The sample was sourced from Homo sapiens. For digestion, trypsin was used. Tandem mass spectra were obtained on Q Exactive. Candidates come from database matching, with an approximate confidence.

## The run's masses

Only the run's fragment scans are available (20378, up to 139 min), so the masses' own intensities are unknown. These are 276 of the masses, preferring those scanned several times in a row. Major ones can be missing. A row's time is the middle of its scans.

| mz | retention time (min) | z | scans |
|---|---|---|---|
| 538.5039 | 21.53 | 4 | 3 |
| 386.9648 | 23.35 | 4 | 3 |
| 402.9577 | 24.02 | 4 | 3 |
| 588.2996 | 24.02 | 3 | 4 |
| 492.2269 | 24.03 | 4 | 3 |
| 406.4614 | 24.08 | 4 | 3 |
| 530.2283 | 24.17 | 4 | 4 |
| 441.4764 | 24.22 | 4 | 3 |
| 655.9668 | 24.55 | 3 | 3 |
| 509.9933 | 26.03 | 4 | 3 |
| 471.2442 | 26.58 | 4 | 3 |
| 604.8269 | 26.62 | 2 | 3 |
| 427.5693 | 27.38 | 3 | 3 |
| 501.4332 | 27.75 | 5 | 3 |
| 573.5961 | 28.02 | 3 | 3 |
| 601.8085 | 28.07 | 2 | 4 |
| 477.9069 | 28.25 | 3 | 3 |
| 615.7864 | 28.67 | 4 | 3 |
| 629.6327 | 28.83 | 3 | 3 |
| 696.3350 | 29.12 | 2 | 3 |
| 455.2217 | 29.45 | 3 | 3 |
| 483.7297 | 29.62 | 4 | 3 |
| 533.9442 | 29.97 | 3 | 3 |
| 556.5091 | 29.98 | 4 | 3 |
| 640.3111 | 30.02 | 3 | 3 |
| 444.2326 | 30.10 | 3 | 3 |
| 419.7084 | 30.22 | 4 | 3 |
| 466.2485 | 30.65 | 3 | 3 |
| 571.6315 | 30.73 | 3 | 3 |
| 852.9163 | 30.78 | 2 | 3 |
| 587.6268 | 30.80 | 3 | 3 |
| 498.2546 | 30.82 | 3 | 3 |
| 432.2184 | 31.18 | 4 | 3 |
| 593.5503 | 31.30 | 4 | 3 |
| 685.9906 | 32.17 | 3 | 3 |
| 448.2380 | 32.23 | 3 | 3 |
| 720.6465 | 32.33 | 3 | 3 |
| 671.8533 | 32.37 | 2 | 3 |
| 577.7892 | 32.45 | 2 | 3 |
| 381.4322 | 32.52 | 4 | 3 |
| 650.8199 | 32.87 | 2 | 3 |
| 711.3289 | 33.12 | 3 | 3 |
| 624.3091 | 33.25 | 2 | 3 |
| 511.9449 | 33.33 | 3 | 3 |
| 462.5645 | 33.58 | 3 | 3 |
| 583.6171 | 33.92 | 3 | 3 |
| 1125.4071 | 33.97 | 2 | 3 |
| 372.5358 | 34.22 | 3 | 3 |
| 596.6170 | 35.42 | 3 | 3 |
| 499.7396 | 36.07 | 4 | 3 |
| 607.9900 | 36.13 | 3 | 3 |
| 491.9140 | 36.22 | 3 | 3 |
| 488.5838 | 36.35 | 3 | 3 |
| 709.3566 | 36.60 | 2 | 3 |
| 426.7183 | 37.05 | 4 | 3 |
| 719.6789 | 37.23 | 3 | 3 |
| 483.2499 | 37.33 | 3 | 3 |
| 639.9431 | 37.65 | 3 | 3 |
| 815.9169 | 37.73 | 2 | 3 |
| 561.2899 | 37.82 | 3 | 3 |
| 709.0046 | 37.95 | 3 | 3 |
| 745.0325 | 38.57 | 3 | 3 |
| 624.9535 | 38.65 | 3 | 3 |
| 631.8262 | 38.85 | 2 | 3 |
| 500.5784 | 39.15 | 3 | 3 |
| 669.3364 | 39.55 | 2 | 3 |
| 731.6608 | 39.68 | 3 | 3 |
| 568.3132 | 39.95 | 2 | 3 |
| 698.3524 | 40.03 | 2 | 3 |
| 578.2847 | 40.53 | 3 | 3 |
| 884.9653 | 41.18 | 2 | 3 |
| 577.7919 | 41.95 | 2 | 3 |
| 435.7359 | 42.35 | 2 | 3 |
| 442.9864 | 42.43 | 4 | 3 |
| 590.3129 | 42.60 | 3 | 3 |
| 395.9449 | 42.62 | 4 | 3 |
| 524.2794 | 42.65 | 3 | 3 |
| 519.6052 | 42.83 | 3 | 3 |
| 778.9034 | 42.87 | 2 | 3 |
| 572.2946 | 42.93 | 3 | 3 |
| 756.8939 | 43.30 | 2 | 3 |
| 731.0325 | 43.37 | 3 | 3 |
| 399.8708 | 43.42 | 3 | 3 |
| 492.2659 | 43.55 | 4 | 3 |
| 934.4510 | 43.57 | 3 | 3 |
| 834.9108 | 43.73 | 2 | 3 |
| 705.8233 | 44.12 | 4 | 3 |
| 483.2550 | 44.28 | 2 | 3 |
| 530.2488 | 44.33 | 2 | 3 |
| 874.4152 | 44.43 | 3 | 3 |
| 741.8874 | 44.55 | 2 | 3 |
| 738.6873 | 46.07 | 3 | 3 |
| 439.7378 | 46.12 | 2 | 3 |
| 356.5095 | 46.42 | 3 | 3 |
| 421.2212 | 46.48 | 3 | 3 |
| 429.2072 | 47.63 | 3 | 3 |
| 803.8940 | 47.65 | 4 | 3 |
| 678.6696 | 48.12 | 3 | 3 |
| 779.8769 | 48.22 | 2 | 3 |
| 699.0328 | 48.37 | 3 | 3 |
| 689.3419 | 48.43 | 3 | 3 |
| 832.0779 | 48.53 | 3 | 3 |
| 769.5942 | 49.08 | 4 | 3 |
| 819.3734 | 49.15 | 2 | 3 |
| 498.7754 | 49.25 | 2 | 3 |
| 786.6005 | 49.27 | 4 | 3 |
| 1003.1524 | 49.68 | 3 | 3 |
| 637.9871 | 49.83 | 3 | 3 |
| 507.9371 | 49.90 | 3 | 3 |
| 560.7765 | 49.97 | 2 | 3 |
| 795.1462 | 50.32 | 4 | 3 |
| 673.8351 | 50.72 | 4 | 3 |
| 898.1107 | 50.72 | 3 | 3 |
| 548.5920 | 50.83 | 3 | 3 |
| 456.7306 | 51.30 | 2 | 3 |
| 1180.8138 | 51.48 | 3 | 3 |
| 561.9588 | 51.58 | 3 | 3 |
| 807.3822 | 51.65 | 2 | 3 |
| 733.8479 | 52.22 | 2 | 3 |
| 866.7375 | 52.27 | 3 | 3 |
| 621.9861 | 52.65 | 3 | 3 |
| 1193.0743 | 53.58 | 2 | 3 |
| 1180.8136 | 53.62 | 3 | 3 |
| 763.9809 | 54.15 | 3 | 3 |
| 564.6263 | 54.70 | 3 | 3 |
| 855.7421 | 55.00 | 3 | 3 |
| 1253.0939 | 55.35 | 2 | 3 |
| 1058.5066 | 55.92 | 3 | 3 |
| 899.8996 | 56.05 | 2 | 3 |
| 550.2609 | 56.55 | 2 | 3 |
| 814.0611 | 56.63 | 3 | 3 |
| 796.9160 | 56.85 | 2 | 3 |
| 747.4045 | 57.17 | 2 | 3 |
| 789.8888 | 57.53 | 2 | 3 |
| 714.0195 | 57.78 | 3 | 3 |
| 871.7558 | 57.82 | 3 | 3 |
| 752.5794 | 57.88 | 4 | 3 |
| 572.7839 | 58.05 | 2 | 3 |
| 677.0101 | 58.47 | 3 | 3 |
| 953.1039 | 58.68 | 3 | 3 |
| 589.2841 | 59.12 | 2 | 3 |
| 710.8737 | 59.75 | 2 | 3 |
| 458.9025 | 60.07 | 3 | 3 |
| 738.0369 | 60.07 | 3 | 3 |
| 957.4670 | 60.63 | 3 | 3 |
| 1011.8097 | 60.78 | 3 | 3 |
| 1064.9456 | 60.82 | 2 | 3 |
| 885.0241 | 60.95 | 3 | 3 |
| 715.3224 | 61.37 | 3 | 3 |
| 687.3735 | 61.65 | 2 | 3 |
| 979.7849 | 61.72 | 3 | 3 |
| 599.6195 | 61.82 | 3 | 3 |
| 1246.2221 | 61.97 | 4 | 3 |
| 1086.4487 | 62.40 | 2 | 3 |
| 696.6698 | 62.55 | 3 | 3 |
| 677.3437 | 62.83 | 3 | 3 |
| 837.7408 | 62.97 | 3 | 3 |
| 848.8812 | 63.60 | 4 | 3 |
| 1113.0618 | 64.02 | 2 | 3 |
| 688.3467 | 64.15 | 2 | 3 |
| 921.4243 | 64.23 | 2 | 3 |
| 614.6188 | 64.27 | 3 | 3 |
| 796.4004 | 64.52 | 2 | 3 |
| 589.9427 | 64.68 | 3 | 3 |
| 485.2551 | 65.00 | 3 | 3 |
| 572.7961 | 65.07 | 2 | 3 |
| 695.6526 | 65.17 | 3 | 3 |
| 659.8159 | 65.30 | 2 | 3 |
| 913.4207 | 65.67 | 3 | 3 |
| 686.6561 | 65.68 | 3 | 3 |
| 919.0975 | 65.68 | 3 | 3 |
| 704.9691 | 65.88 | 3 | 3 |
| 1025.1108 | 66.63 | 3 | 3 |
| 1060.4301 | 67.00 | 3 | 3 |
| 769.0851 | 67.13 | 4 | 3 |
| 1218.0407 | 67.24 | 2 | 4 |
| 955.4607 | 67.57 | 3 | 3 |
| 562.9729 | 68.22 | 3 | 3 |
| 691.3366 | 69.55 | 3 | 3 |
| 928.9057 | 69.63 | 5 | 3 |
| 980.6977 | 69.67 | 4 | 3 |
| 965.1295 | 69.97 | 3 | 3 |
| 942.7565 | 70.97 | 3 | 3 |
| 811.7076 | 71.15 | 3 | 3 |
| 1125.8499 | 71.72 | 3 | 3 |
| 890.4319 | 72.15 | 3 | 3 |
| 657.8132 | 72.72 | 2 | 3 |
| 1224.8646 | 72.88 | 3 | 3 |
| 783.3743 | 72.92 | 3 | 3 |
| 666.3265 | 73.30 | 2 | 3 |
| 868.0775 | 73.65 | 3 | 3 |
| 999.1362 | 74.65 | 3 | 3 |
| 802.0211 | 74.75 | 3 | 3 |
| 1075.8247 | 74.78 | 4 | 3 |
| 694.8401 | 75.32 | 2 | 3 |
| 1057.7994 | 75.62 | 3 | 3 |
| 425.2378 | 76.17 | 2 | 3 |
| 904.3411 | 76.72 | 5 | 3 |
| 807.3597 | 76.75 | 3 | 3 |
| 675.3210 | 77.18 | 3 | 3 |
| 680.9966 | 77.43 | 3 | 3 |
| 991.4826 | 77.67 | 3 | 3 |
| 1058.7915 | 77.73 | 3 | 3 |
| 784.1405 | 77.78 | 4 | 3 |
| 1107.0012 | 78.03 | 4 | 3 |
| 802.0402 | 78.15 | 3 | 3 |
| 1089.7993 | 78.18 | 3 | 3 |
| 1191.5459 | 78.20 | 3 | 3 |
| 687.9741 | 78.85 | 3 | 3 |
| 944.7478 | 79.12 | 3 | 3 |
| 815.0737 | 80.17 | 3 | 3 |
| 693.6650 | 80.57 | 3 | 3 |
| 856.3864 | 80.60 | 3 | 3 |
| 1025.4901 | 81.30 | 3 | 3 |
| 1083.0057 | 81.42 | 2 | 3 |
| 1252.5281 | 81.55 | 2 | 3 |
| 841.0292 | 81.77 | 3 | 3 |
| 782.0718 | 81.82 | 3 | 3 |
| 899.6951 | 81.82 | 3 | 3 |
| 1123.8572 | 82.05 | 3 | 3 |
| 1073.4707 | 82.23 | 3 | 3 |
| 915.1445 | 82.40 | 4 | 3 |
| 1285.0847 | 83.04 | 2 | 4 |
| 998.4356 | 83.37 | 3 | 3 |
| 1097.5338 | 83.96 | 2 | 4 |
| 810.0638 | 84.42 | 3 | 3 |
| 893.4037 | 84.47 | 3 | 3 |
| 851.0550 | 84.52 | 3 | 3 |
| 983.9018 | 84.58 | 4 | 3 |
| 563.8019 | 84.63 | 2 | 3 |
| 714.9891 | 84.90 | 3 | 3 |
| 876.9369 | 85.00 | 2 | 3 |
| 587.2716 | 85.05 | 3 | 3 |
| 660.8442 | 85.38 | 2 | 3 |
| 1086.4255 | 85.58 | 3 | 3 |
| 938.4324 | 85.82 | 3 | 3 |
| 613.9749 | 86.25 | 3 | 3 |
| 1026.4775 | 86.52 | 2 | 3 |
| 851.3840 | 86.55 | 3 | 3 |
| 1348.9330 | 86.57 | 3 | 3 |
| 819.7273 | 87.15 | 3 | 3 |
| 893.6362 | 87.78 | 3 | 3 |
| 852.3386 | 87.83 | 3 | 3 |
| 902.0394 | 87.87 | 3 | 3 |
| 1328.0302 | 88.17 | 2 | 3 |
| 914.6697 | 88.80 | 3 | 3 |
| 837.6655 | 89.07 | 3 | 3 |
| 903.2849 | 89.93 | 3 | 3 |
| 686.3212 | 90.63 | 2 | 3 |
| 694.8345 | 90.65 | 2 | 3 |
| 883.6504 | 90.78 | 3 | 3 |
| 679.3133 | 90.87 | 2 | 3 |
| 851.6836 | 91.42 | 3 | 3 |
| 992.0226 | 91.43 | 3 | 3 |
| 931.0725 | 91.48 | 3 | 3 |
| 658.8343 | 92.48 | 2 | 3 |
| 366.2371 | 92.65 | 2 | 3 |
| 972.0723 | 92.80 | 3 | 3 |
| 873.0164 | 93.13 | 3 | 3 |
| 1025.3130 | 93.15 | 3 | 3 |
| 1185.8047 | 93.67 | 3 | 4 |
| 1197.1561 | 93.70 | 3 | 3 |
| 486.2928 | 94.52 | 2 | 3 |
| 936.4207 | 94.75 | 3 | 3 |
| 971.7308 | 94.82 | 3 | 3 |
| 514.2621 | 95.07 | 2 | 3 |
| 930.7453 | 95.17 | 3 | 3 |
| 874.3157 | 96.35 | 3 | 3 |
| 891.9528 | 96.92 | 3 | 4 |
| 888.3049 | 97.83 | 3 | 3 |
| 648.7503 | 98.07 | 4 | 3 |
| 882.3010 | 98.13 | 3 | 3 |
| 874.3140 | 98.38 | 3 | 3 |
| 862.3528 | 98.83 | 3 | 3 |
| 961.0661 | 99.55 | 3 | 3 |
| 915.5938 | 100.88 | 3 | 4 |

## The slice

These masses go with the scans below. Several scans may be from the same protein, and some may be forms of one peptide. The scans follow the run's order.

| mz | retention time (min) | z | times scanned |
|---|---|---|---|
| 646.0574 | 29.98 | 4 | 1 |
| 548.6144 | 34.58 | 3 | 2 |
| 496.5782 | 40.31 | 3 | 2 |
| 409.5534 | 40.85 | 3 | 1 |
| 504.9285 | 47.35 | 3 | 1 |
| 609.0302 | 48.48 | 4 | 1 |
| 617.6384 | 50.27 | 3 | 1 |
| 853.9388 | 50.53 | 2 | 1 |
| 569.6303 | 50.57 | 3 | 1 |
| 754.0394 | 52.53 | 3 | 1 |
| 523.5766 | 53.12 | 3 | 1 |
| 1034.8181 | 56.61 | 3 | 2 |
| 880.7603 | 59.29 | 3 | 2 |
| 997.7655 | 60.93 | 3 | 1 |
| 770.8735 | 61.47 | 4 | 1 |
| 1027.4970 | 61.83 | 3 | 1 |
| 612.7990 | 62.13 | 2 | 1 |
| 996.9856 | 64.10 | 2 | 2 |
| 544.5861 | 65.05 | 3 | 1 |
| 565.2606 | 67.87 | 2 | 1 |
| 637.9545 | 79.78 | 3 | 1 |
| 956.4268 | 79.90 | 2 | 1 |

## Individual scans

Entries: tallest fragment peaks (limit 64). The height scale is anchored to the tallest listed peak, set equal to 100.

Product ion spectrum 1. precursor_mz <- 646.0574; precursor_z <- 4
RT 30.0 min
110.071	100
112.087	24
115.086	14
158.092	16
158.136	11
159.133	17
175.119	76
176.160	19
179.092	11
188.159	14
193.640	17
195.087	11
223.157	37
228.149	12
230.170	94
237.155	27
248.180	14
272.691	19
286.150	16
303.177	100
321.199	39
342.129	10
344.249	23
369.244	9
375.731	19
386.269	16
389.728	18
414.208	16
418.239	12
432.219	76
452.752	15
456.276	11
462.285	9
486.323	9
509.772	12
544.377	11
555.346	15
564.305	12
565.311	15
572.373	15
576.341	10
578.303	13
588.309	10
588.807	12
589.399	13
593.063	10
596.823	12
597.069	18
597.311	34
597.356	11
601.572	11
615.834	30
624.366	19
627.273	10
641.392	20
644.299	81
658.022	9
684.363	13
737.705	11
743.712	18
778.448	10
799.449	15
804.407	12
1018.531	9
Top candidate: [+229.1629]-RSVS[+79.9663]HGS[+79.9663]NHTQK[+229.1629]PDEQR, 95%
Protein: Protein PRRC2C (PRRC2C, Q9Y520)
Interpreted peaks:
110.071  Imm-H
303.177  y(2)
230.170  cleaved tag
644.299  y(5)
432.219  y(3)
175.119  y(1)
321.199  b(4)-H3PO4 2+
615.834  y(8) 2+
237.155  b(2) 2+
112.087  Imm-R-NH3
641.392  b(4)-H3PO4
389.728  b(5)-H3PO4 2+
193.640  b(1) 2+
286.150  y(2)-NH3
414.208  y(3)-H2O
158.092  y(1)-NH3
386.269  b(1)
572.373  b(3)
565.311  y(7) 2+
555.346  b(3)-NH3
684.363  y(9) 2+
804.407  y(12)-H3PO4 2+
418.239  b(6)-H3PO4 2+
228.149  b(2)-H2O 2+
544.377  a(3)
195.087  HG internal
456.276  b(2)-NH3
627.273  y(5)-NH3
342.129  PDE internal
778.448  b(5)-H3PO4
486.323  QK[+229.1629] internal

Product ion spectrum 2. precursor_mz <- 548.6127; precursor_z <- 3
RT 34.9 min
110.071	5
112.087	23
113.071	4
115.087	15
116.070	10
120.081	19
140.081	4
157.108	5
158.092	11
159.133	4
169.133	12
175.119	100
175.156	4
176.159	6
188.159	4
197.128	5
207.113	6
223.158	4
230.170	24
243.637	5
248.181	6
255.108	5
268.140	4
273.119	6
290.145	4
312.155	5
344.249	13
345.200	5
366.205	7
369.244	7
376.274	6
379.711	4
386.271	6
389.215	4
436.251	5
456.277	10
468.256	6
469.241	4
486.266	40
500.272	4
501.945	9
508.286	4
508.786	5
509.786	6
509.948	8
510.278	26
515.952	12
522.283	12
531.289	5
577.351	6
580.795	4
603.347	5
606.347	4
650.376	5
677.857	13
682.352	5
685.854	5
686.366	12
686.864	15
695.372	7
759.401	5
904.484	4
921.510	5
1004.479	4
Top candidate: [+229.1629]-RSFS[+79.9663]SQRPVDR, 75%; alternatively [+229.1629]-RSFSS[+79.9663]QRPVDR, 15%; alternatively [+229.1629]-RS[+79.9663]FSSQRPVDR, 10%
Same sequence; the site is what is uncertain.
Protein: Protein PRRC2C (PRRC2C, Q9Y520)
Interpreted peaks (top candidate):
175.119  y(1)
486.266  y(4)
230.170  cleaved tag
112.087  Imm-R-NH3
120.081  Imm-F
686.864  b(10)-H3PO4 2+ 13C
169.133  PV-CO internal
686.366  b(10)-H3PO4 2+
515.952  precursor-H3PO4 3+
158.092  y(1)-NH3
456.277  b(2)-NH3
468.256  y(4)-H2O
386.271  b(1)
273.119  y(2)-NH3
603.347  b(3)-NH3
157.108  y(1)-H2O
312.155  PVD internal
197.128  PV internal
345.200  b(4)-H3PO4 2+
243.637  y(4) 2+
580.795  y(10)-H3PO4 2+
469.241  y(4)-NH3
389.215  y(3)
904.484  b(6)-H3PO4
290.145  y(2)

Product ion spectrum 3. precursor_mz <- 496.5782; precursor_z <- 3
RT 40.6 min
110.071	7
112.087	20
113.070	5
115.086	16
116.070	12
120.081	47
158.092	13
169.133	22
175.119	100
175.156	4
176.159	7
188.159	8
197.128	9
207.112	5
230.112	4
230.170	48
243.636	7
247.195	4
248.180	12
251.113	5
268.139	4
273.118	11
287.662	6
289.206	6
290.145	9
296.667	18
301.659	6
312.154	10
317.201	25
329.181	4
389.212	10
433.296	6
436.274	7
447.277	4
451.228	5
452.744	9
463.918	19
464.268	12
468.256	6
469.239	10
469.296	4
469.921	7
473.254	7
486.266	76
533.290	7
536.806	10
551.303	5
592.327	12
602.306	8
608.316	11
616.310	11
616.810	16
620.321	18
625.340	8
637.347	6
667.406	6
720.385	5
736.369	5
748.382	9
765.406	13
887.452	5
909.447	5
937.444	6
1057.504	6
Top candidate: [+229.1629]-SFSS[+79.9663]QRPVDR, 90%; alternatively [+229.1629]-SFS[+79.9663]SQRPVDR, 10%
Same sequence; the site is what is uncertain.
Protein: Protein PRRC2C (PRRC2C, Q9Y520)
Interpreted peaks (top candidate):
175.119  y(1)
486.266  y(4)
230.170  cleaved tag
120.081  Imm-F
317.201  b(1)
169.133  PV-CO internal
112.087  Imm-R-NH3
463.918  precursor-H3PO4 3+
620.321  b(4)-H3PO4
158.092  y(1)-NH3
464.268  b(2)
608.316  b(9)-H3PO4 2+
273.118  y(2)-NH3
389.212  y(3)
312.154  PVD internal
469.239  y(4)-NH3
452.744  b(6)-H3PO4 2+
748.382  b(5)-H3PO4
197.128  PV internal
290.145  y(2)
625.340  y(5)-NH3
533.290  b(3)-H2O
436.274  a(2)
243.636  y(4) 2+
289.206  a(1)
468.256  y(4)-H2O
551.303  b(3)

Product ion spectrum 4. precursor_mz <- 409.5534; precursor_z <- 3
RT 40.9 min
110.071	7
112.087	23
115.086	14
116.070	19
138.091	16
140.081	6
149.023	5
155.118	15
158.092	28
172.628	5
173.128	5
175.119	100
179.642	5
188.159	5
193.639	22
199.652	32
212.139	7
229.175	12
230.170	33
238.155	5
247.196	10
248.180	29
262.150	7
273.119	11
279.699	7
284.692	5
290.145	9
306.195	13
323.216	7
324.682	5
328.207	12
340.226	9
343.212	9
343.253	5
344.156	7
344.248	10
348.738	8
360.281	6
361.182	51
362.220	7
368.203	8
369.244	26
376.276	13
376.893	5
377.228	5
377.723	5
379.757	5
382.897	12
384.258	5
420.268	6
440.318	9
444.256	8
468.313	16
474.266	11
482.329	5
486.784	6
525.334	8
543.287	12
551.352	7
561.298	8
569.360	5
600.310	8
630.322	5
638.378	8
Top candidate: [+229.1629]-RVT[+79.9663]SIADR, 85%; alternatively [+229.1629]-RVTS[+79.9663]IADR, 15%
Same sequence; the site is what is uncertain.
Protein: Ribose-phosphate pyrophosphokinase 1 (PRPS1, P60891) (or a close relative)
Interpreted peaks (top candidate):
175.119  y(1)
361.182  y(3)
230.170  cleaved tag
158.092  y(1)-NH3
112.087  Imm-R-NH3
193.639  b(1) 2+
468.313  b(2)-NH3
328.207  b(4)-H3PO4 2+
543.287  y(5)-H2O
474.266  y(4)
273.119  y(2)-NH3
290.145  y(2)
561.298  y(5)
344.156  y(3)-NH3
420.268  b(6)-H3PO4 2+
284.692  b(3)-H3PO4 2+
377.228  precursor-H3PO4 3+ 13C
376.893  precursor-H3PO4 3+

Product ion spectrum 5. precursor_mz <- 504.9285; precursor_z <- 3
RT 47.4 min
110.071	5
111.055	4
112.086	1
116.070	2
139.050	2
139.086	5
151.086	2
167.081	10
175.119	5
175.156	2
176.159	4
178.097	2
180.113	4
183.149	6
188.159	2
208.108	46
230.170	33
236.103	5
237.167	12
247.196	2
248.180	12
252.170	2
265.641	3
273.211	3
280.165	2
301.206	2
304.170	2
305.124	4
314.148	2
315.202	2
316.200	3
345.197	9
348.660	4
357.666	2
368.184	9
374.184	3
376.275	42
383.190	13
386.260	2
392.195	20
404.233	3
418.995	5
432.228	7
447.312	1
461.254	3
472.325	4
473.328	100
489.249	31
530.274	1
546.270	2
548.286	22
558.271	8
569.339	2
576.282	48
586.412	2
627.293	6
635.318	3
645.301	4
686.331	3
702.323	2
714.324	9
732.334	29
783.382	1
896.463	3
Top candidate: [+229.1629]-DSGSSS[+79.9663]PLPK[+229.1629], 90%; alternatively [+229.1629]-DSGSS[+79.9663]SPLPK[+229.1629], 5%
Same sequence; the site is what is uncertain.
Protein: Glucocorticoid-induced transcript 1 protein (GLCCI1, Q86VQ1)
Interpreted peaks (top candidate):
473.328  y(2)
576.282  b(4)
376.275  y(1)
230.170  cleaved tag
489.249  b(3)
732.334  b(6)-H3PO4
548.286  a(4)
237.167  y(2) 2+
345.197  b(1)
558.271  b(4)-H2O
432.228  b(2)
645.301  b(5)-H2O
461.254  a(3)
404.233  a(2)
586.412  y(3)

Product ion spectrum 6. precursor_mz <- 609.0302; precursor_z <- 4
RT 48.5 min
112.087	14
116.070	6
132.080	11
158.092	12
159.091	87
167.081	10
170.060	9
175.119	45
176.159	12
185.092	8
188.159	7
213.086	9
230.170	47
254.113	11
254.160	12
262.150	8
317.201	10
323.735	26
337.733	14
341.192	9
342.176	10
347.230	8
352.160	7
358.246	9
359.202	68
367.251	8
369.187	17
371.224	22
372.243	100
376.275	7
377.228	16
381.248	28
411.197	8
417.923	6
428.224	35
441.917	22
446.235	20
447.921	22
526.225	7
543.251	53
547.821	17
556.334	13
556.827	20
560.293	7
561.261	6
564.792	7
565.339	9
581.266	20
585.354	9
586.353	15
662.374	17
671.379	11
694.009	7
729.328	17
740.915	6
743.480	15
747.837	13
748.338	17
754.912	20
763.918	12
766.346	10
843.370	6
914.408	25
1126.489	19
Top candidate: [+229.1629]-SK[+229.1629]S[+79.9663]PRDPDANWDS[+79.9663]PSR, 99%
Protein: AF4/FMR2 family member 4 (AFF4, Q9UHB7)
Interpreted peaks:
372.243  b(3)-H3PO4 2+
159.091  Imm-W
359.202  y(3)
543.251  y(5)-H3PO4
230.170  cleaved tag
175.119  y(1)
428.224  y(4)-H3PO4
914.408  y(8)-H3PO4
754.912  b(10)-H3PO4 2+
581.266  PRDPD internal
1126.489  y(10)-H3PO4
729.328  y(6)-H3PO4
662.374  b(8)-H3PO4 2+
369.187  PRD internal
748.338  y(13)-H3PO4 2+ 13C
743.480  b(3)-H3PO4
112.087  Imm-R-NH3
337.733  b(2) 2+
747.837  y(13)-H3PO4 2+
556.334  b(6)-H3PO4 2+
254.160  PR internal
158.092  y(1)-NH3
167.081  PS-H2O internal
342.176  y(3)-NH3
317.201  b(1)
341.192  y(3)-H2O
213.086  DP internal
185.092  PS internal
262.150  y(2)
843.370  y(7)-H3PO4

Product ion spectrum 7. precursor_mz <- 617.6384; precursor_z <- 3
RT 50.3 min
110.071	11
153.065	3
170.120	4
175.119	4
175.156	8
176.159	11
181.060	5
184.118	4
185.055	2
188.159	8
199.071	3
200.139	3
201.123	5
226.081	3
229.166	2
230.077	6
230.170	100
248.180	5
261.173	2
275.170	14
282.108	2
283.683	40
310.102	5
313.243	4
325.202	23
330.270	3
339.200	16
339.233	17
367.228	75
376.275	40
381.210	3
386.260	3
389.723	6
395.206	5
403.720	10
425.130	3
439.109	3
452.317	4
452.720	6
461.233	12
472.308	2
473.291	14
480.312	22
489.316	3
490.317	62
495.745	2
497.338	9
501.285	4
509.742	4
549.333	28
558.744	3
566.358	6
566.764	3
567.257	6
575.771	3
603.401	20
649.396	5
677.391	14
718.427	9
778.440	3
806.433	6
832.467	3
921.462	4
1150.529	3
Top candidate: [+229.1629]-HLS[+79.9663]QEDNDLNK[+229.1629], 99%
Protein: Coiled-coil domain-containing protein 82 (CCDC82, Q8N4S0)
Interpreted peaks:
230.170  cleaved tag
367.228  b(1)
490.317  y(2)
376.275  y(1)
549.333  b(3)-H3PO4
480.312  b(2)
603.401  y(3)
339.233  a(1)
339.200  b(4)-H3PO4 2+
473.291  y(2)-NH3
677.391  b(4)-H3PO4
275.170  b(3)-H3PO4 2+
461.233  b(6)-H3PO4 2+
110.071  Imm-H
403.720  b(5)-H3PO4 2+
718.427  y(4)
806.433  b(5)-H3PO4
230.077  DN internal
921.462  b(6)-H3PO4
452.317  a(2)
184.118  b(1) 2+
832.467  y(5)
1150.529  b(8)-H3PO4
575.771  b(8)-H3PO4 2+
472.308  y(2)-H2O

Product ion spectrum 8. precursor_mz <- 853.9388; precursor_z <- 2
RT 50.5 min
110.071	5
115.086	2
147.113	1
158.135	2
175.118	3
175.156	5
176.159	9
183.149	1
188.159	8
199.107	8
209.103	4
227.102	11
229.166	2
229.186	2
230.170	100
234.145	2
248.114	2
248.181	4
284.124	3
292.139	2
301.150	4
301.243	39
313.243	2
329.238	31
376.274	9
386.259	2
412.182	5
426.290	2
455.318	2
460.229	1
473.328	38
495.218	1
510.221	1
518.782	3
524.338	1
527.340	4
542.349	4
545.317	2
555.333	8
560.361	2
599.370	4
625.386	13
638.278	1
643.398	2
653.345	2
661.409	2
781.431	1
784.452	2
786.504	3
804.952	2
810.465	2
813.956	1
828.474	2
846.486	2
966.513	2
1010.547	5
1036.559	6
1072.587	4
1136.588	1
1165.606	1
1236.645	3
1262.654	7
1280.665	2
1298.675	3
Top candidate: [+229.1629]-VPEPEGQT[+79.9663]SPK[+229.1629], 60%; alternatively [+229.1629]-VPEPEGQTS[+79.9663]PK[+229.1629], 35%
Same sequence; the site is what is uncertain.
Protein: PAN2-PAN3 deadenylation complex catalytic subunit PAN2 (PAN2, Q504Q3)
Interpreted peaks (top candidate):
230.170  cleaved tag
301.243  a(1)
473.328  y(2)
329.238  b(1)
376.274  y(1)
555.333  b(3)
412.182  PEGQ internal
542.349  y(3)-H2O
527.340  a(3)
284.124  PEG internal
804.952  precursor-H3PO4 2+
643.398  y(4)-H3PO4
455.318  y(2)-H2O
560.361  y(3)
966.513  b(7)
426.290  b(2)
1280.665  y(10)-H3PO4
828.474  y(6)-H3PO4
781.431  b(5)
638.278  PEPEGQ internal
510.221  PEPEG internal

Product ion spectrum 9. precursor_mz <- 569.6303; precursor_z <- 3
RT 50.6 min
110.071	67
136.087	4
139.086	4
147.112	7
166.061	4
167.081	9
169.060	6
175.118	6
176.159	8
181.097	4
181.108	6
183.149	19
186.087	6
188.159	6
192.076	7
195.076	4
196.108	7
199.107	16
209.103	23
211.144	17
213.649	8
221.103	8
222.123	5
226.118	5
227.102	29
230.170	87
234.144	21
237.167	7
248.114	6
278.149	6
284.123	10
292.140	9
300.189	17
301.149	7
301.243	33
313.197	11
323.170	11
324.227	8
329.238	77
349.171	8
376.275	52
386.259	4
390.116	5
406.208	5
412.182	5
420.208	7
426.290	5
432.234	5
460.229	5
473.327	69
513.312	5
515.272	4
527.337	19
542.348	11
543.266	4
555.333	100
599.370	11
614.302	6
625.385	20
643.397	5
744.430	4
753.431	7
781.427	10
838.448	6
Top candidate: [+229.1629]-VPEPEGQTS[+79.9663]PK[+229.1629], 90%; alternatively [+229.1629]-VPEPEGQT[+79.9663]SPK[+229.1629], 5%
Same sequence; the site is what is uncertain.
Protein: PAN2-PAN3 deadenylation complex catalytic subunit PAN2 (PAN2, Q504Q3)
Interpreted peaks (top candidate):
555.333  b(3)
230.170  cleaved tag
329.238  b(1)
473.327  y(2)
376.275  y(1)
301.243  a(1)
227.102  PE internal
527.337  a(3)
199.107  PE-CO internal
542.348  y(3)-H3PO4
781.427  b(5)
284.123  PEG internal
237.167  y(2) 2+
753.431  a(5)
186.087  GQ internal
838.448  b(6)
643.397  y(4)-H3PO4
412.182  PEGQ internal
426.290  b(2)

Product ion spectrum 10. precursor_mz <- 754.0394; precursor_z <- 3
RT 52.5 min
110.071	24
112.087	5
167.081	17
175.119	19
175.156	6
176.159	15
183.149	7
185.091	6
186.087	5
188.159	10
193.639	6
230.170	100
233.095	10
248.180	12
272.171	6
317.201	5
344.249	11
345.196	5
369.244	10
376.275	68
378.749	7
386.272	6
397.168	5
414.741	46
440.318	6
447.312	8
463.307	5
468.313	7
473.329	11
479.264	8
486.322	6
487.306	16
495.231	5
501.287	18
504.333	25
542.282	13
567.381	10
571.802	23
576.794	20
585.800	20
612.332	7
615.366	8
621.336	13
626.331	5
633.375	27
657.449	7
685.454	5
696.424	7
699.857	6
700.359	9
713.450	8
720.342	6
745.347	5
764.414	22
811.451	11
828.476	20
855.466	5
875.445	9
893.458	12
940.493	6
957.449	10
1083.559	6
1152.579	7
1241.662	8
Top candidate: [+229.1629]-RVVEDEGS[+79.9663]SVEMEQK[+229.1629], 95%
Protein: Coiled-coil domain-containing protein 82 (CCDC82, Q8N4S0)
Interpreted peaks:
230.170  cleaved tag
376.275  y(1)
414.741  b(5) 2+
633.375  y(3)
504.333  y(2)
764.414  y(4)
585.800  b(9)-H3PO4 2+
828.476  b(5)
487.306  y(2)-NH3
542.282  b(8)-H3PO4 2+
893.458  y(5)
811.451  b(5)-NH3
567.381  b(3)-NH3
700.359  b(11)-H3PO4 2+ 13C
875.445  y(5)-H2O
479.264  b(6) 2+
713.450  b(4)
615.366  y(3)-H2O
468.313  b(2)-NH3
696.424  b(4)-NH3
486.322  y(2)-H2O
699.857  b(11)-H3PO4 2+
1083.559  b(8)-H3PO4
940.493  b(6)-NH3
386.272  b(1)
193.639  b(1) 2+
112.087  Imm-R-NH3
685.454  a(4)

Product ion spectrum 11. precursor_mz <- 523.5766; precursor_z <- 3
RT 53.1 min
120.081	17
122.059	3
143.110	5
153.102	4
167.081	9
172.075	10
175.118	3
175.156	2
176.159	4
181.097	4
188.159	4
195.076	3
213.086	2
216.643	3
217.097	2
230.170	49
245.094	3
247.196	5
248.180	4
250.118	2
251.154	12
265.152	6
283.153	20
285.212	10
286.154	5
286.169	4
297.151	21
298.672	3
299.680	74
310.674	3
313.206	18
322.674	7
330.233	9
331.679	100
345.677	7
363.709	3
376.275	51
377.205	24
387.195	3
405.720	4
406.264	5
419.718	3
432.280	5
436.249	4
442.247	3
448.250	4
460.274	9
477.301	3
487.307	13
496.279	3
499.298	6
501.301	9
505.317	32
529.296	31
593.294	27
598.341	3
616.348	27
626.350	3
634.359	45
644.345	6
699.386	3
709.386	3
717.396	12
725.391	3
Top candidate: [+229.1629]-M[+15.9949]FS[+79.9663]PM[+15.9949]EEK[+229.1629], 99%
Protein: AF4/FMR2 family member 4 (AFF4, Q9UHB7)
Interpreted peaks:
376.275  y(1)
230.170  cleaved tag
634.359  y(3)
505.317  y(2)
616.348  y(3)-H2O
593.294  b(3)-H3PO4
377.205  b(1)
120.081  Imm-F
487.307  y(2)-H2O
717.396  y(4)-CH4SO
460.274  b(2)-CH4SO
496.279  a(2)

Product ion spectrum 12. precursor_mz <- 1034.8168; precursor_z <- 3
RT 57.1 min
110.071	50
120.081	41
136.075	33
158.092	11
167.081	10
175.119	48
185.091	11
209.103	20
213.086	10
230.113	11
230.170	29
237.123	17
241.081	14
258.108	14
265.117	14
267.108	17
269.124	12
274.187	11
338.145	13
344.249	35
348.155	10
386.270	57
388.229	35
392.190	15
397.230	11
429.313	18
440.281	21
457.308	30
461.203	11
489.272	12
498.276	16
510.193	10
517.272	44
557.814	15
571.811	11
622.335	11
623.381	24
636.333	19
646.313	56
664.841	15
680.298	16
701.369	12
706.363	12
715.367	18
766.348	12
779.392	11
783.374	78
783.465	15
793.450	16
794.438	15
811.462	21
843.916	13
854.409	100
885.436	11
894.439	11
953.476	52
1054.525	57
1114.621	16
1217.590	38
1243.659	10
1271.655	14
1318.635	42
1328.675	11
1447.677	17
Top candidate: [+229.1629]-RAPS[+79.9663]TSPSFEGTQETYTVAHEENVR, 40%; alternatively [+229.1629]-RAPSTS[+79.9663]PSFEGTQETYTVAHEENVR, 35%; alternatively [+229.1629]-RAPST[+79.9663]SPSFEGTQETYTVAHEENVR, 15%; alternatively [+229.1629]-RAPSTSPS[+79.9663]FEGTQETYTVAHEENVR, 5%
Same sequence; the site is what is uncertain.
Protein: MAPK regulated corepressor interacting protein 2 (MCRIP2, Q9BUT9)
Interpreted peaks (top candidate):
854.409  y(7)
783.374  y(6)
386.270  b(1)
1054.525  y(9)
646.313  y(5)
953.476  y(8)
110.071  Imm-H
175.119  y(1)
517.272  y(4)
1318.635  y(11)
120.081  Imm-F
1217.590  y(10)
388.229  y(3)
136.075  Imm-Y
457.308  b(2)
230.170  cleaved tag
623.381  b(4)-H3PO4
440.281  b(2)-NH3
811.462  b(6)-H3PO4
209.103  AH internal
636.333  b(10)-H3PO4 2+
429.313  a(2)
715.367  b(12)-H3PO4 2+
267.108  HE internal
1447.677  y(12)
237.123  TY-CO internal
498.276  b(8)-H3PO4 2+
664.841  b(11)-H3PO4 2+
392.190  y(6) 2+
1271.655  b(10)-H3PO4
258.108  QE internal
265.117  TY internal
338.145  AHE internal
843.916  b(14)-H3PO4 2+
766.348  y(6)-NH3
230.113  TQ internal
158.092  y(1)-NH3
274.187  y(2)
571.811  b(9)-H3PO4 2+
185.091  SP internal
461.203  PSFE internal
779.392  b(13)-H3PO4 2+
1328.675  b(11)-H3PO4
894.439  b(15)-H3PO4 2+
510.193  HEEN internal
167.081  SP-H2O internal

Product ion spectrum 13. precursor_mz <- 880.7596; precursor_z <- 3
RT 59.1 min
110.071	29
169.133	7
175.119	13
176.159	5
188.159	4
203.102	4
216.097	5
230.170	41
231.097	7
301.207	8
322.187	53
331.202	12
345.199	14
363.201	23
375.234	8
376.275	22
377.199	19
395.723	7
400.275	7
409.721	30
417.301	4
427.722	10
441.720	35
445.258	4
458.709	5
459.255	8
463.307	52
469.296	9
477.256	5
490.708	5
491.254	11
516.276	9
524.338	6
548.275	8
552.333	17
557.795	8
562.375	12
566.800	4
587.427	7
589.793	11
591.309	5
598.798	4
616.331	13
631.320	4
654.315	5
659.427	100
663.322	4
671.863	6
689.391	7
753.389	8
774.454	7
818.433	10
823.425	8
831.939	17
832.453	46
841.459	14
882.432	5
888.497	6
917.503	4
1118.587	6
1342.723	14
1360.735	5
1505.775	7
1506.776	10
Top candidate: [+229.1629]-AVS[+79.9663]M[+15.9949]HEVNTEVTENDPVSK[+229.1629], 99%
Protein: Sodium/calcium exchanger 1 (SLC8A1, P32418)
Interpreted peaks:
659.427  y(4)
463.307  y(2)
230.170  cleaved tag
441.720  b(6)-H3PO4 2+
110.071  Imm-H
376.275  y(1)
377.199  b(5)-H3PO4 2+
616.331  b(4)-H3PO4
562.375  y(3)
491.254  b(7)-H3PO4 2+
469.296  b(3)-H3PO4
753.389  b(5)-H3PO4
548.275  b(8)-H3PO4 2+
301.207  b(1)
231.097  TE internal
774.454  y(5)
400.275  b(2)
888.497  y(6)
1118.587  y(8)
882.432  b(6)-H3PO4
216.097  NT internal
490.708  b(6) 2+
663.322  b(10)-H3PO4 2+
203.102  TE-CO internal
598.798  b(9)-H3PO4 2+

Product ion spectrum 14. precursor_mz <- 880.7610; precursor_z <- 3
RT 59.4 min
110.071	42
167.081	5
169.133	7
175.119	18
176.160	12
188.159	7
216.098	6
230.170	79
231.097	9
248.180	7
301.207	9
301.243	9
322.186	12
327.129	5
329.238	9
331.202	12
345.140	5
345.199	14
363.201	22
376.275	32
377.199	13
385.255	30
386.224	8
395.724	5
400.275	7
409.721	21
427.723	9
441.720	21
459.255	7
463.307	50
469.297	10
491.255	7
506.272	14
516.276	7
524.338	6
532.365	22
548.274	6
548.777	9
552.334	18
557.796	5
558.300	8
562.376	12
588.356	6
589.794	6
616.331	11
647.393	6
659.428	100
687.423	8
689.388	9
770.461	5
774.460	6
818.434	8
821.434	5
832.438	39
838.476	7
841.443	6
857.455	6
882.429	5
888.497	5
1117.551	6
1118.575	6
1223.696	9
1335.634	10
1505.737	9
Same precursor as scan 13 and at about the same time. The peaks in common include scan 13's b(1), b(2), y(1), y(2), y(3), y(4), y(5) and y(6).
Top candidate: [+229.1629]-AVS[+79.9663]M[+15.9949]HEVNTEVTENDPVSK[+229.1629], 99%
Protein: Sodium/calcium exchanger 1 (SLC8A1, P32418)
Interpreted peaks:
659.428  y(4)
230.170  cleaved tag
463.307  y(2)
110.071  Imm-H
376.275  y(1)
441.720  b(6)-H3PO4 2+
377.199  b(5)-H3PO4 2+
562.376  y(3)
616.331  b(4)-H3PO4
469.297  b(3)-H3PO4
301.207  b(1)
400.275  b(2)
491.255  b(7)-H3PO4 2+
774.460  y(5)
548.274  b(8)-H3PO4 2+
345.140  NTE internal
882.429  b(6)-H3PO4
888.497  y(6)
327.129  NDP internal

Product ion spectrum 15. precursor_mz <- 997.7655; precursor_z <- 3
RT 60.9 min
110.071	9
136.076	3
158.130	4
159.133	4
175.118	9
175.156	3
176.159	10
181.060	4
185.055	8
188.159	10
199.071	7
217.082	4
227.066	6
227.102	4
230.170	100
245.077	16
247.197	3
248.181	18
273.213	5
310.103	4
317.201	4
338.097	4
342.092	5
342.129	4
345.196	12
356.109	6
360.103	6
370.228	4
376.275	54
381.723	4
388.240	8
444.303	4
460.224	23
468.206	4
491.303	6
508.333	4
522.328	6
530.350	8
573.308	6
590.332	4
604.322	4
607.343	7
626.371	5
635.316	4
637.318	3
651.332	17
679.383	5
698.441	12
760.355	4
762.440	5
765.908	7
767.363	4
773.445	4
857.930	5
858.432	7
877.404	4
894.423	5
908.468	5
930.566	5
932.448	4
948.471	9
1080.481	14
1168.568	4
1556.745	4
Top candidate: [+229.1629]-DDLK[+229.1629]LS[+79.9663]SSEDS[+79.9663]DGEQDC[+57.0215]DK[+229.1629] as its M+1 isotope, 30%; alternatively [+229.1629]-DDLK[+229.1629]LSS[+79.9663]SEDS[+79.9663]DGEQDC[+57.0215]DK[+229.1629] as its M+1 isotope, 30%; alternatively [+229.1629]-DDLK[+229.1629]LSSS[+79.9663]EDS[+79.9663]DGEQDC[+57.0215]DK[+229.1629] as its M+1 isotope, 25%; alternatively anything else, 15%
Same sequence; the site is what is uncertain.
Protein: AF4/FMR2 family member 4 (AFF4, Q9UHB7)
Interpreted peaks (top candidate):
230.170  cleaved tag
376.275  y(1)
460.224  b(2)
651.332  y(3)
1080.481  y(7)
345.196  b(1)
765.908  b(10)-H3PO4 2+
573.308  b(3)
522.328  b(5) 2+
491.303  y(2)
894.423  y(5)
930.566  b(4)
317.201  a(1)

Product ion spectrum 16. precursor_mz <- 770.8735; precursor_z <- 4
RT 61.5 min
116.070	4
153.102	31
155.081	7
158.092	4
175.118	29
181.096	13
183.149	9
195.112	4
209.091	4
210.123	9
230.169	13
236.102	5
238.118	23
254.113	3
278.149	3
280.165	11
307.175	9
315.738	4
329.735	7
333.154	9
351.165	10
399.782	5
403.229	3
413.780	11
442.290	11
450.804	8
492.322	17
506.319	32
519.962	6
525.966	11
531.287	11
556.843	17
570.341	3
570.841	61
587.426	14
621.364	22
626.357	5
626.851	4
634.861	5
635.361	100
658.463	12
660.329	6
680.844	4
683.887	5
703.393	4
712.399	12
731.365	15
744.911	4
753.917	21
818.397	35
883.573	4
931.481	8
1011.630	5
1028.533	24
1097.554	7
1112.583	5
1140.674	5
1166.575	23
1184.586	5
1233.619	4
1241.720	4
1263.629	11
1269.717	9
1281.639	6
Top candidate: [+229.1629]-K[+229.1629]APAGQEEPGT[+79.9663]PPSS[+79.9663]PLSAEQLDR, 95%
Protein: Uracil-DNA glycosylase (UNG, P13051)
Interpreted peaks:
635.361  b(8) 2+
570.841  b(7) 2+
818.397  y(7)
506.319  b(6) 2+
175.118  y(1)
1028.533  y(9)
753.917  b(11)-H3PO4 2+
731.365  y(6)
587.426  b(1)
230.169  cleaved tag
658.463  b(2)
712.399  b(10) 2+
413.780  b(4) 2+
531.287  y(4)
442.290  b(5) 2+
1269.717  b(8)
931.481  y(8)
329.735  b(2) 2+
1097.554  y(10)-H3PO4
155.081  PG internal
660.329  y(5)
1281.639  y(12)-H3PO4
683.887  b(9) 2+
1140.674  b(7)
1011.630  b(6)
1184.586  y(11)-H3PO4
626.357  b(8)-H2O 2+
626.851  b(8)-NH3 2+
883.573  b(5)
703.393  b(10)-H2O 2+
158.092  y(1)-NH3
195.112  PP internal
1241.720  a(8)
403.229  y(3)

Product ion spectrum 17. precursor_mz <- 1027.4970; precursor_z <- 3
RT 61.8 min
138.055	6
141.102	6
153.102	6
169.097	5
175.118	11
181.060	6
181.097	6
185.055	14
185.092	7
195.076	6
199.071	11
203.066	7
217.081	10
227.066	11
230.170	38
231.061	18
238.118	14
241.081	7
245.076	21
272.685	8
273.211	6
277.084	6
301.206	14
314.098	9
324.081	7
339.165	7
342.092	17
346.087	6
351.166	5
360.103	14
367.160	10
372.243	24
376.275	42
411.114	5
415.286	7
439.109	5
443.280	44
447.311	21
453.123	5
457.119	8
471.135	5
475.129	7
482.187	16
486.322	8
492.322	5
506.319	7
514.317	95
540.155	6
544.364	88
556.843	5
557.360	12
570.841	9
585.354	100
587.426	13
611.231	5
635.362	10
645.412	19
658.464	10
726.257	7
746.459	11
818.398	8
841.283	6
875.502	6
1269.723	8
The same neutral mass as scan 16, at another charge and at about the same time. Recurring here: that scan's b(1), b(2), b(6) 2+, b(7) 2+, b(8), b(8) 2+, y(1) and y(7).
Top candidate: [+229.1629]-K[+229.1629]APAGQEEPGT[+79.9663]PPSS[+79.9663]PLSAEQLDR, 50%; alternatively [+229.1629]-K[+229.1629]APAGQEEPGTPPS[+79.9663]S[+79.9663]PLSAEQLDR, 20%; alternatively [+229.1629]-K[+229.1629]APAGQEEPGT[+79.9663]PPS[+79.9663]SPLSAEQLDR, 15%
Same sequence; the site is what is uncertain.
Protein: Uracil-DNA glycosylase (UNG, P13051)
Interpreted peaks (top candidate):
230.170  cleaved tag
587.426  b(1)
175.118  y(1)
635.362  b(8) 2+
658.464  b(2)
570.841  b(7) 2+
818.398  y(7)
1269.723  b(8)
506.319  b(6) 2+

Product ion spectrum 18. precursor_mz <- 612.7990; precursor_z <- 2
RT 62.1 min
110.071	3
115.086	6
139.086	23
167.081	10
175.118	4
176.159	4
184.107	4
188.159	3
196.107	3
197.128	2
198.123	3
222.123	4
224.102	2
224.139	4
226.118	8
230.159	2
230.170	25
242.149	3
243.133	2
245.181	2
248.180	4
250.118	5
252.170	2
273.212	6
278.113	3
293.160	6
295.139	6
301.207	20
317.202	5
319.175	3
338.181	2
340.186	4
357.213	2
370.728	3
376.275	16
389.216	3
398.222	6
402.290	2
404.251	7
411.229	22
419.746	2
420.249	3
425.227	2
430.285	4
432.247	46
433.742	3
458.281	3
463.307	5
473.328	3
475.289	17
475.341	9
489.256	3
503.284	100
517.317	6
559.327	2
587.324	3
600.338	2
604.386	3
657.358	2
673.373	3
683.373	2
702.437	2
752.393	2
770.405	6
Top candidate: [+229.1629]-AMAPTS[+79.9663]PQI, 90%; alternatively [+229.1629]-AMAPT[+79.9663]SPQI, 10%
Same sequence; the site is what is uncertain.
Protein: Large ribosomal subunit protein bL9m (MRPL9, Q9BYD2)
Interpreted peaks (top candidate):
503.284  b(3)
432.247  b(2)
230.170  cleaved tag
301.207  b(1)
475.289  a(3)
226.118  PQ internal
404.251  a(2)
770.405  b(6)-H3PO4
273.212  a(1)
340.186  y(3)-NH3
242.149  y(2)-H2O
198.123  PQ-CO internal
357.213  y(3)
683.373  b(5)-H2O
600.338  b(4)
243.133  y(2)-NH3

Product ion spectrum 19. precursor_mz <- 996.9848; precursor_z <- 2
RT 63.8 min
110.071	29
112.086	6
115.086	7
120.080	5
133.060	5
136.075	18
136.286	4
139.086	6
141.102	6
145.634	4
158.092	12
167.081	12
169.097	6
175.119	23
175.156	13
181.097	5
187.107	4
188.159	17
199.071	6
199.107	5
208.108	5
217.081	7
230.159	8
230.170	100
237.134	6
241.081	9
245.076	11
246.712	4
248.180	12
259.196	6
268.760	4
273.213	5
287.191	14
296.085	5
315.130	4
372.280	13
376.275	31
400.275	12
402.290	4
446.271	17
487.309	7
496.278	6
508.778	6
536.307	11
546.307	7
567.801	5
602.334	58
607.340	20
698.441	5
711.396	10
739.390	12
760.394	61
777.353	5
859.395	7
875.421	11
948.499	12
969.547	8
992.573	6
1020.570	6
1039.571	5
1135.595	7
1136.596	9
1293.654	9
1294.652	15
Top candidate: [+229.1629]-GLSDHVS[+79.9663]LDGQELGTR, 99%
Protein: SH3 domain-binding protein 5-like (SH3BP5L, Q7L8J4)
Interpreted peaks:
230.170  cleaved tag
760.394  y(7)
602.334  b(4)
110.071  Imm-H
175.119  y(1)
446.271  y(4)
287.191  b(1)
372.280  a(2)
158.092  y(1)-NH3
739.390  b(5)
400.275  b(2)
875.421  y(8)
711.396  a(5)
1136.596  b(9)-H3PO4 13C
1293.654  y(12)-H3PO4
1135.595  b(9)-H3PO4
487.309  b(3)
859.395  b(14) 2+
1020.570  b(8)-H3PO4
259.196  a(1)
112.086  Imm-R-NH3
315.130  GQE internal

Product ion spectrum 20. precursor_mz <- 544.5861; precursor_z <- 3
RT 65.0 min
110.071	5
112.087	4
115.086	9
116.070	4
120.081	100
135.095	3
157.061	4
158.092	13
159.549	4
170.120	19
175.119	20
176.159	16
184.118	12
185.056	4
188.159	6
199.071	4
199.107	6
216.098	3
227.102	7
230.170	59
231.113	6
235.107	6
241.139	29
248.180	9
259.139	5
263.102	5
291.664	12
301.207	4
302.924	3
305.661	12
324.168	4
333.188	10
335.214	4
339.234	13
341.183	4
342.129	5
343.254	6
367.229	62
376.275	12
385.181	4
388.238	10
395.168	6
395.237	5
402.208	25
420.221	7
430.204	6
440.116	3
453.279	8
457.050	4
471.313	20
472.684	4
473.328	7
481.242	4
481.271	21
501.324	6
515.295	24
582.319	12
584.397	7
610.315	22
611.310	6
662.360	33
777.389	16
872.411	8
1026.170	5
Top candidate: [+229.1629]-HNEFDFIS[+79.9663]GTR, 99%
Protein: Bifunctional 3'-phosphoadenosine 5'-phosphosulfate synthase 2 (PAPSS2, O95340)
Interpreted peaks:
120.081  Imm-F
367.229  b(1)
230.170  cleaved tag
662.360  y(6)-H3PO4
241.139  b(2) 2+
402.208  y(4)-H3PO4
515.295  y(5)-H3PO4
610.315  b(3)
481.271  b(2)
175.119  y(1)
777.389  y(7)-H3PO4
339.234  a(1)
158.092  y(1)-NH3
582.319  a(3)
184.118  b(1) 2+
305.661  b(3) 2+
333.188  y(3)
453.279  a(2)
872.411  b(5)
235.107  FD-CO internal
259.139  y(2)-NH3
110.071  Imm-H
263.102  FD internal
112.087  Imm-R-NH3

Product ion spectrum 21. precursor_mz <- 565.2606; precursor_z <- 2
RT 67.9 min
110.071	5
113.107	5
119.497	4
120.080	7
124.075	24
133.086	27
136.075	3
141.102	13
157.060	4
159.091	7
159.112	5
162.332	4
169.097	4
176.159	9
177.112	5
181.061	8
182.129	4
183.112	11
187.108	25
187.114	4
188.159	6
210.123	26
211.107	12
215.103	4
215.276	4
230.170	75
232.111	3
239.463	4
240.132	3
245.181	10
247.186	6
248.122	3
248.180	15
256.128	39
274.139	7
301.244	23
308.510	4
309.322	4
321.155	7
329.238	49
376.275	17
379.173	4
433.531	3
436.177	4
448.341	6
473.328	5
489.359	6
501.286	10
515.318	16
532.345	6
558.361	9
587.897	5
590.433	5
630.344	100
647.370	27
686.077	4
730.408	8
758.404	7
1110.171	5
Top candidate: [+229.1629]-VWDQSS[+79.9663]V, 75%; alternatively [+229.1629]-VWDQS[+79.9663]SV, 20%
Same sequence; the site is what is uncertain.
Protein: Citron Rho-interacting kinase (CIT, O14578)
Interpreted peaks (top candidate):
630.344  b(3)
230.170  cleaved tag
329.238  b(1)
187.108  y(2)-H3PO4
301.244  a(1)
515.318  b(2)
730.408  a(4)
758.404  b(4)
274.139  y(3)-H3PO4
159.091  Imm-W

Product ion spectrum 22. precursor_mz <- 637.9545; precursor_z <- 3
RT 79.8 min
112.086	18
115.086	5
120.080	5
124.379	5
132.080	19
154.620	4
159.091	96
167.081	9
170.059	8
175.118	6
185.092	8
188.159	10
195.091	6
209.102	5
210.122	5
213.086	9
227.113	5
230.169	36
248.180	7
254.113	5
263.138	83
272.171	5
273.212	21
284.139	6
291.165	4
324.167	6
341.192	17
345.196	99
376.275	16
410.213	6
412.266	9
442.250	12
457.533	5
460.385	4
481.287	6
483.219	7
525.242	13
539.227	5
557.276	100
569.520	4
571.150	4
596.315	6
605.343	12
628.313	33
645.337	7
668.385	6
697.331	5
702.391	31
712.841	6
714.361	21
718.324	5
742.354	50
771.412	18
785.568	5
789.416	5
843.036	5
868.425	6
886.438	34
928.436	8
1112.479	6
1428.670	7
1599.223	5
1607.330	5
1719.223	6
Top candidate: [+229.1629]-DPDANWDS[+79.9663]PSRVPF, 99%
Protein: AF4/FMR2 family member 4 (AFF4, Q9UHB7)
Interpreted peaks:
557.276  b(3)
345.196  b(1)
159.091  Imm-W
263.138  y(2)
742.354  b(5)
230.169  cleaved tag
886.438  y(8)-H3PO4
628.313  b(4)
702.391  y(6)
714.361  a(5)
112.086  Imm-R-NH3
771.412  y(7)-H3PO4
341.192  PSR internal
605.343  y(5)
442.250  b(2)
167.081  PS-H2O internal
213.086  PD internal
185.092  PS internal
928.436  b(6)
1112.479  b(8)-H3PO4
120.080  Imm-F

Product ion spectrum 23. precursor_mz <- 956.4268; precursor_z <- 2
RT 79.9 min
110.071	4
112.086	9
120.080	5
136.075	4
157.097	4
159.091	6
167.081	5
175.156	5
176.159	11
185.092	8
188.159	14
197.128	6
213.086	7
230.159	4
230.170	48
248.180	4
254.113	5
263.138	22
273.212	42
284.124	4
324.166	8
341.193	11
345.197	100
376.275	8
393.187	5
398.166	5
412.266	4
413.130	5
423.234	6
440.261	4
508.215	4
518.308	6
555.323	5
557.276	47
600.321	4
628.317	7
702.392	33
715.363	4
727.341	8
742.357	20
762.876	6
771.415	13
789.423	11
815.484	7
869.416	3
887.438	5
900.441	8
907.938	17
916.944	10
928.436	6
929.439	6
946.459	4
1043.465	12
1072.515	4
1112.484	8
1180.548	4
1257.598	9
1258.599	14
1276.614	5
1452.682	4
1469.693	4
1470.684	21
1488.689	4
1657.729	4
The same neutral mass as scan 22, at another charge and at about the same time. Recurring here: that scan's b(1), b(3), b(4), b(5), b(6), y(2) and y(6).
Top candidate: [+229.1629]-DPDANWDS[+79.9663]PSRVPF, 99%
Protein: AF4/FMR2 family member 4 (AFF4, Q9UHB7)
Interpreted peaks:
345.197  b(1)
230.170  cleaved tag
557.276  b(3)
702.392  y(6)
263.138  y(2)
742.357  b(5)
771.415  y(7)-H3PO4
1043.465  b(7)
341.193  PSR internal
112.086  Imm-R-NH3
1257.598  y(11)-H3PO4
185.092  PS internal
900.441  a(6)
1112.484  b(8)-H3PO4
628.317  b(4)
213.086  PD internal
929.439  b(6) 13C
159.091  Imm-W
197.128  VP internal
928.436  b(6)
518.308  y(4)
167.081  PS-H2O internal
120.080  Imm-F
398.166  PDAN internal
440.261  PSRV internal
1072.515  y(9)-H3PO4
1469.693  y(13)-H3PO4
284.124  PDA internal
1452.682  b(11)-H3PO4
600.321  a(4)
157.097  PS-CO internal

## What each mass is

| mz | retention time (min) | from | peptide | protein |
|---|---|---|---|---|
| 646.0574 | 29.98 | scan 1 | [+229.1629]-RSVS[+79.9663]HGS[+79.9663]NHTQK[+229.1629]PDEQR | PRRC2C |
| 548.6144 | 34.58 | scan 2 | [+229.1629]-RSFS[+79.9663]SQRPVDR (site uncertain) | PRRC2C |
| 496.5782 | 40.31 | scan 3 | [+229.1629]-SFSS[+79.9663]QRPVDR (site uncertain) | PRRC2C |
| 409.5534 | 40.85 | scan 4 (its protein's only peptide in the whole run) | [+229.1629]-RVT[+79.9663]SIADR (site uncertain) | PRPS1 (or a close relative) (rests on one peptide) |
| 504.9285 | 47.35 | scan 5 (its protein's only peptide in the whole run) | [+229.1629]-DSGSSS[+79.9663]PLPK[+229.1629] (site uncertain) | GLCCI1 (rests on one peptide) |
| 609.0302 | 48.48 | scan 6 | [+229.1629]-SK[+229.1629]S[+79.9663]PRDPDANWDS[+79.9663]PSR | AFF4 |
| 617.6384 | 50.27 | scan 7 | [+229.1629]-HLS[+79.9663]QEDNDLNK[+229.1629] | CCDC82 |
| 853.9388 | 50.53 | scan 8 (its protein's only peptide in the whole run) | [+229.1629]-VPEPEGQT[+79.9663]SPK[+229.1629] (site uncertain) | PAN2 (rests on one peptide) |
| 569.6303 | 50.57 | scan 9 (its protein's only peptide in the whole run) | [+229.1629]-VPEPEGQTS[+79.9663]PK[+229.1629] (site uncertain) | PAN2 (rests on one peptide) |
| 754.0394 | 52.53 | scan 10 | [+229.1629]-RVVEDEGS[+79.9663]SVEMEQK[+229.1629] | CCDC82 |
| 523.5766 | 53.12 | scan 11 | [+229.1629]-M[+15.9949]FS[+79.9663]PM[+15.9949]EEK[+229.1629] | AFF4 |
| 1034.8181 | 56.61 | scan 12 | [+229.1629]-RAPS[+79.9663]TSPSFEGTQETYTVAHEENVR (site uncertain) | MCRIP2 |
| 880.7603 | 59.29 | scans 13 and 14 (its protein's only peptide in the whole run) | [+229.1629]-AVS[+79.9663]M[+15.9949]HEVNTEVTENDPVSK[+229.1629] | SLC8A1 (rests on one peptide) |
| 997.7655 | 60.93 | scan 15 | [+229.1629]-DDLK[+229.1629]LS[+79.9663]SSEDS[+79.9663]DGEQDC[+57.0215]DK[+229.1629] as its M+1 isotope (site uncertain) | AFF4 |
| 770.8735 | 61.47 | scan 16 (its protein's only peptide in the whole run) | [+229.1629]-K[+229.1629]APAGQEEPGT[+79.9663]PPSS[+79.9663]PLSAEQLDR | UNG (rests on one peptide) |
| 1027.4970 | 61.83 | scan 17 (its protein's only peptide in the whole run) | [+229.1629]-K[+229.1629]APAGQEEPGT[+79.9663]PPSS[+79.9663]PLSAEQLDR (site uncertain) | UNG (rests on one peptide) |
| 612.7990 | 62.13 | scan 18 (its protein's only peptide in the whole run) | [+229.1629]-AMAPTS[+79.9663]PQI (site uncertain) | MRPL9 (rests on one peptide) |
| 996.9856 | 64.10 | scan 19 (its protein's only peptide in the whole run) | [+229.1629]-GLSDHVS[+79.9663]LDGQELGTR | SH3BP5L (rests on one peptide) |
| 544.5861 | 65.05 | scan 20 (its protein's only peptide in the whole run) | [+229.1629]-HNEFDFIS[+79.9663]GTR | PAPSS2 (rests on one peptide) |
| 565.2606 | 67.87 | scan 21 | [+229.1629]-VWDQSS[+79.9663]V (site uncertain) | CIT |
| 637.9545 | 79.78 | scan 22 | [+229.1629]-DPDANWDS[+79.9663]PSRVPF | AFF4 |
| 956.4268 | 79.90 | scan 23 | [+229.1629]-DPDANWDS[+79.9663]PSRVPF | AFF4 |

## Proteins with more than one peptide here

- Scans 1, 2 and 3: 3 peptides of Protein PRRC2C (PRRC2C, Q9Y520). These scans cover residues 923-939 and 1541-1551 of its 2896 residues.
- Scans 6, 11, 15, 22 and 23: 4 peptides of AF4/FMR2 family member 4 (AFF4, Q9UHB7). These scans cover residues 210-228, 382-400 and 692-699 of its 1163 residues.
- Scans 7 and 10: 2 peptides of Coiled-coil domain-containing protein 82 (CCDC82, Q8N4S0). These scans cover residues 129-139 and 212-226 of its 544 residues.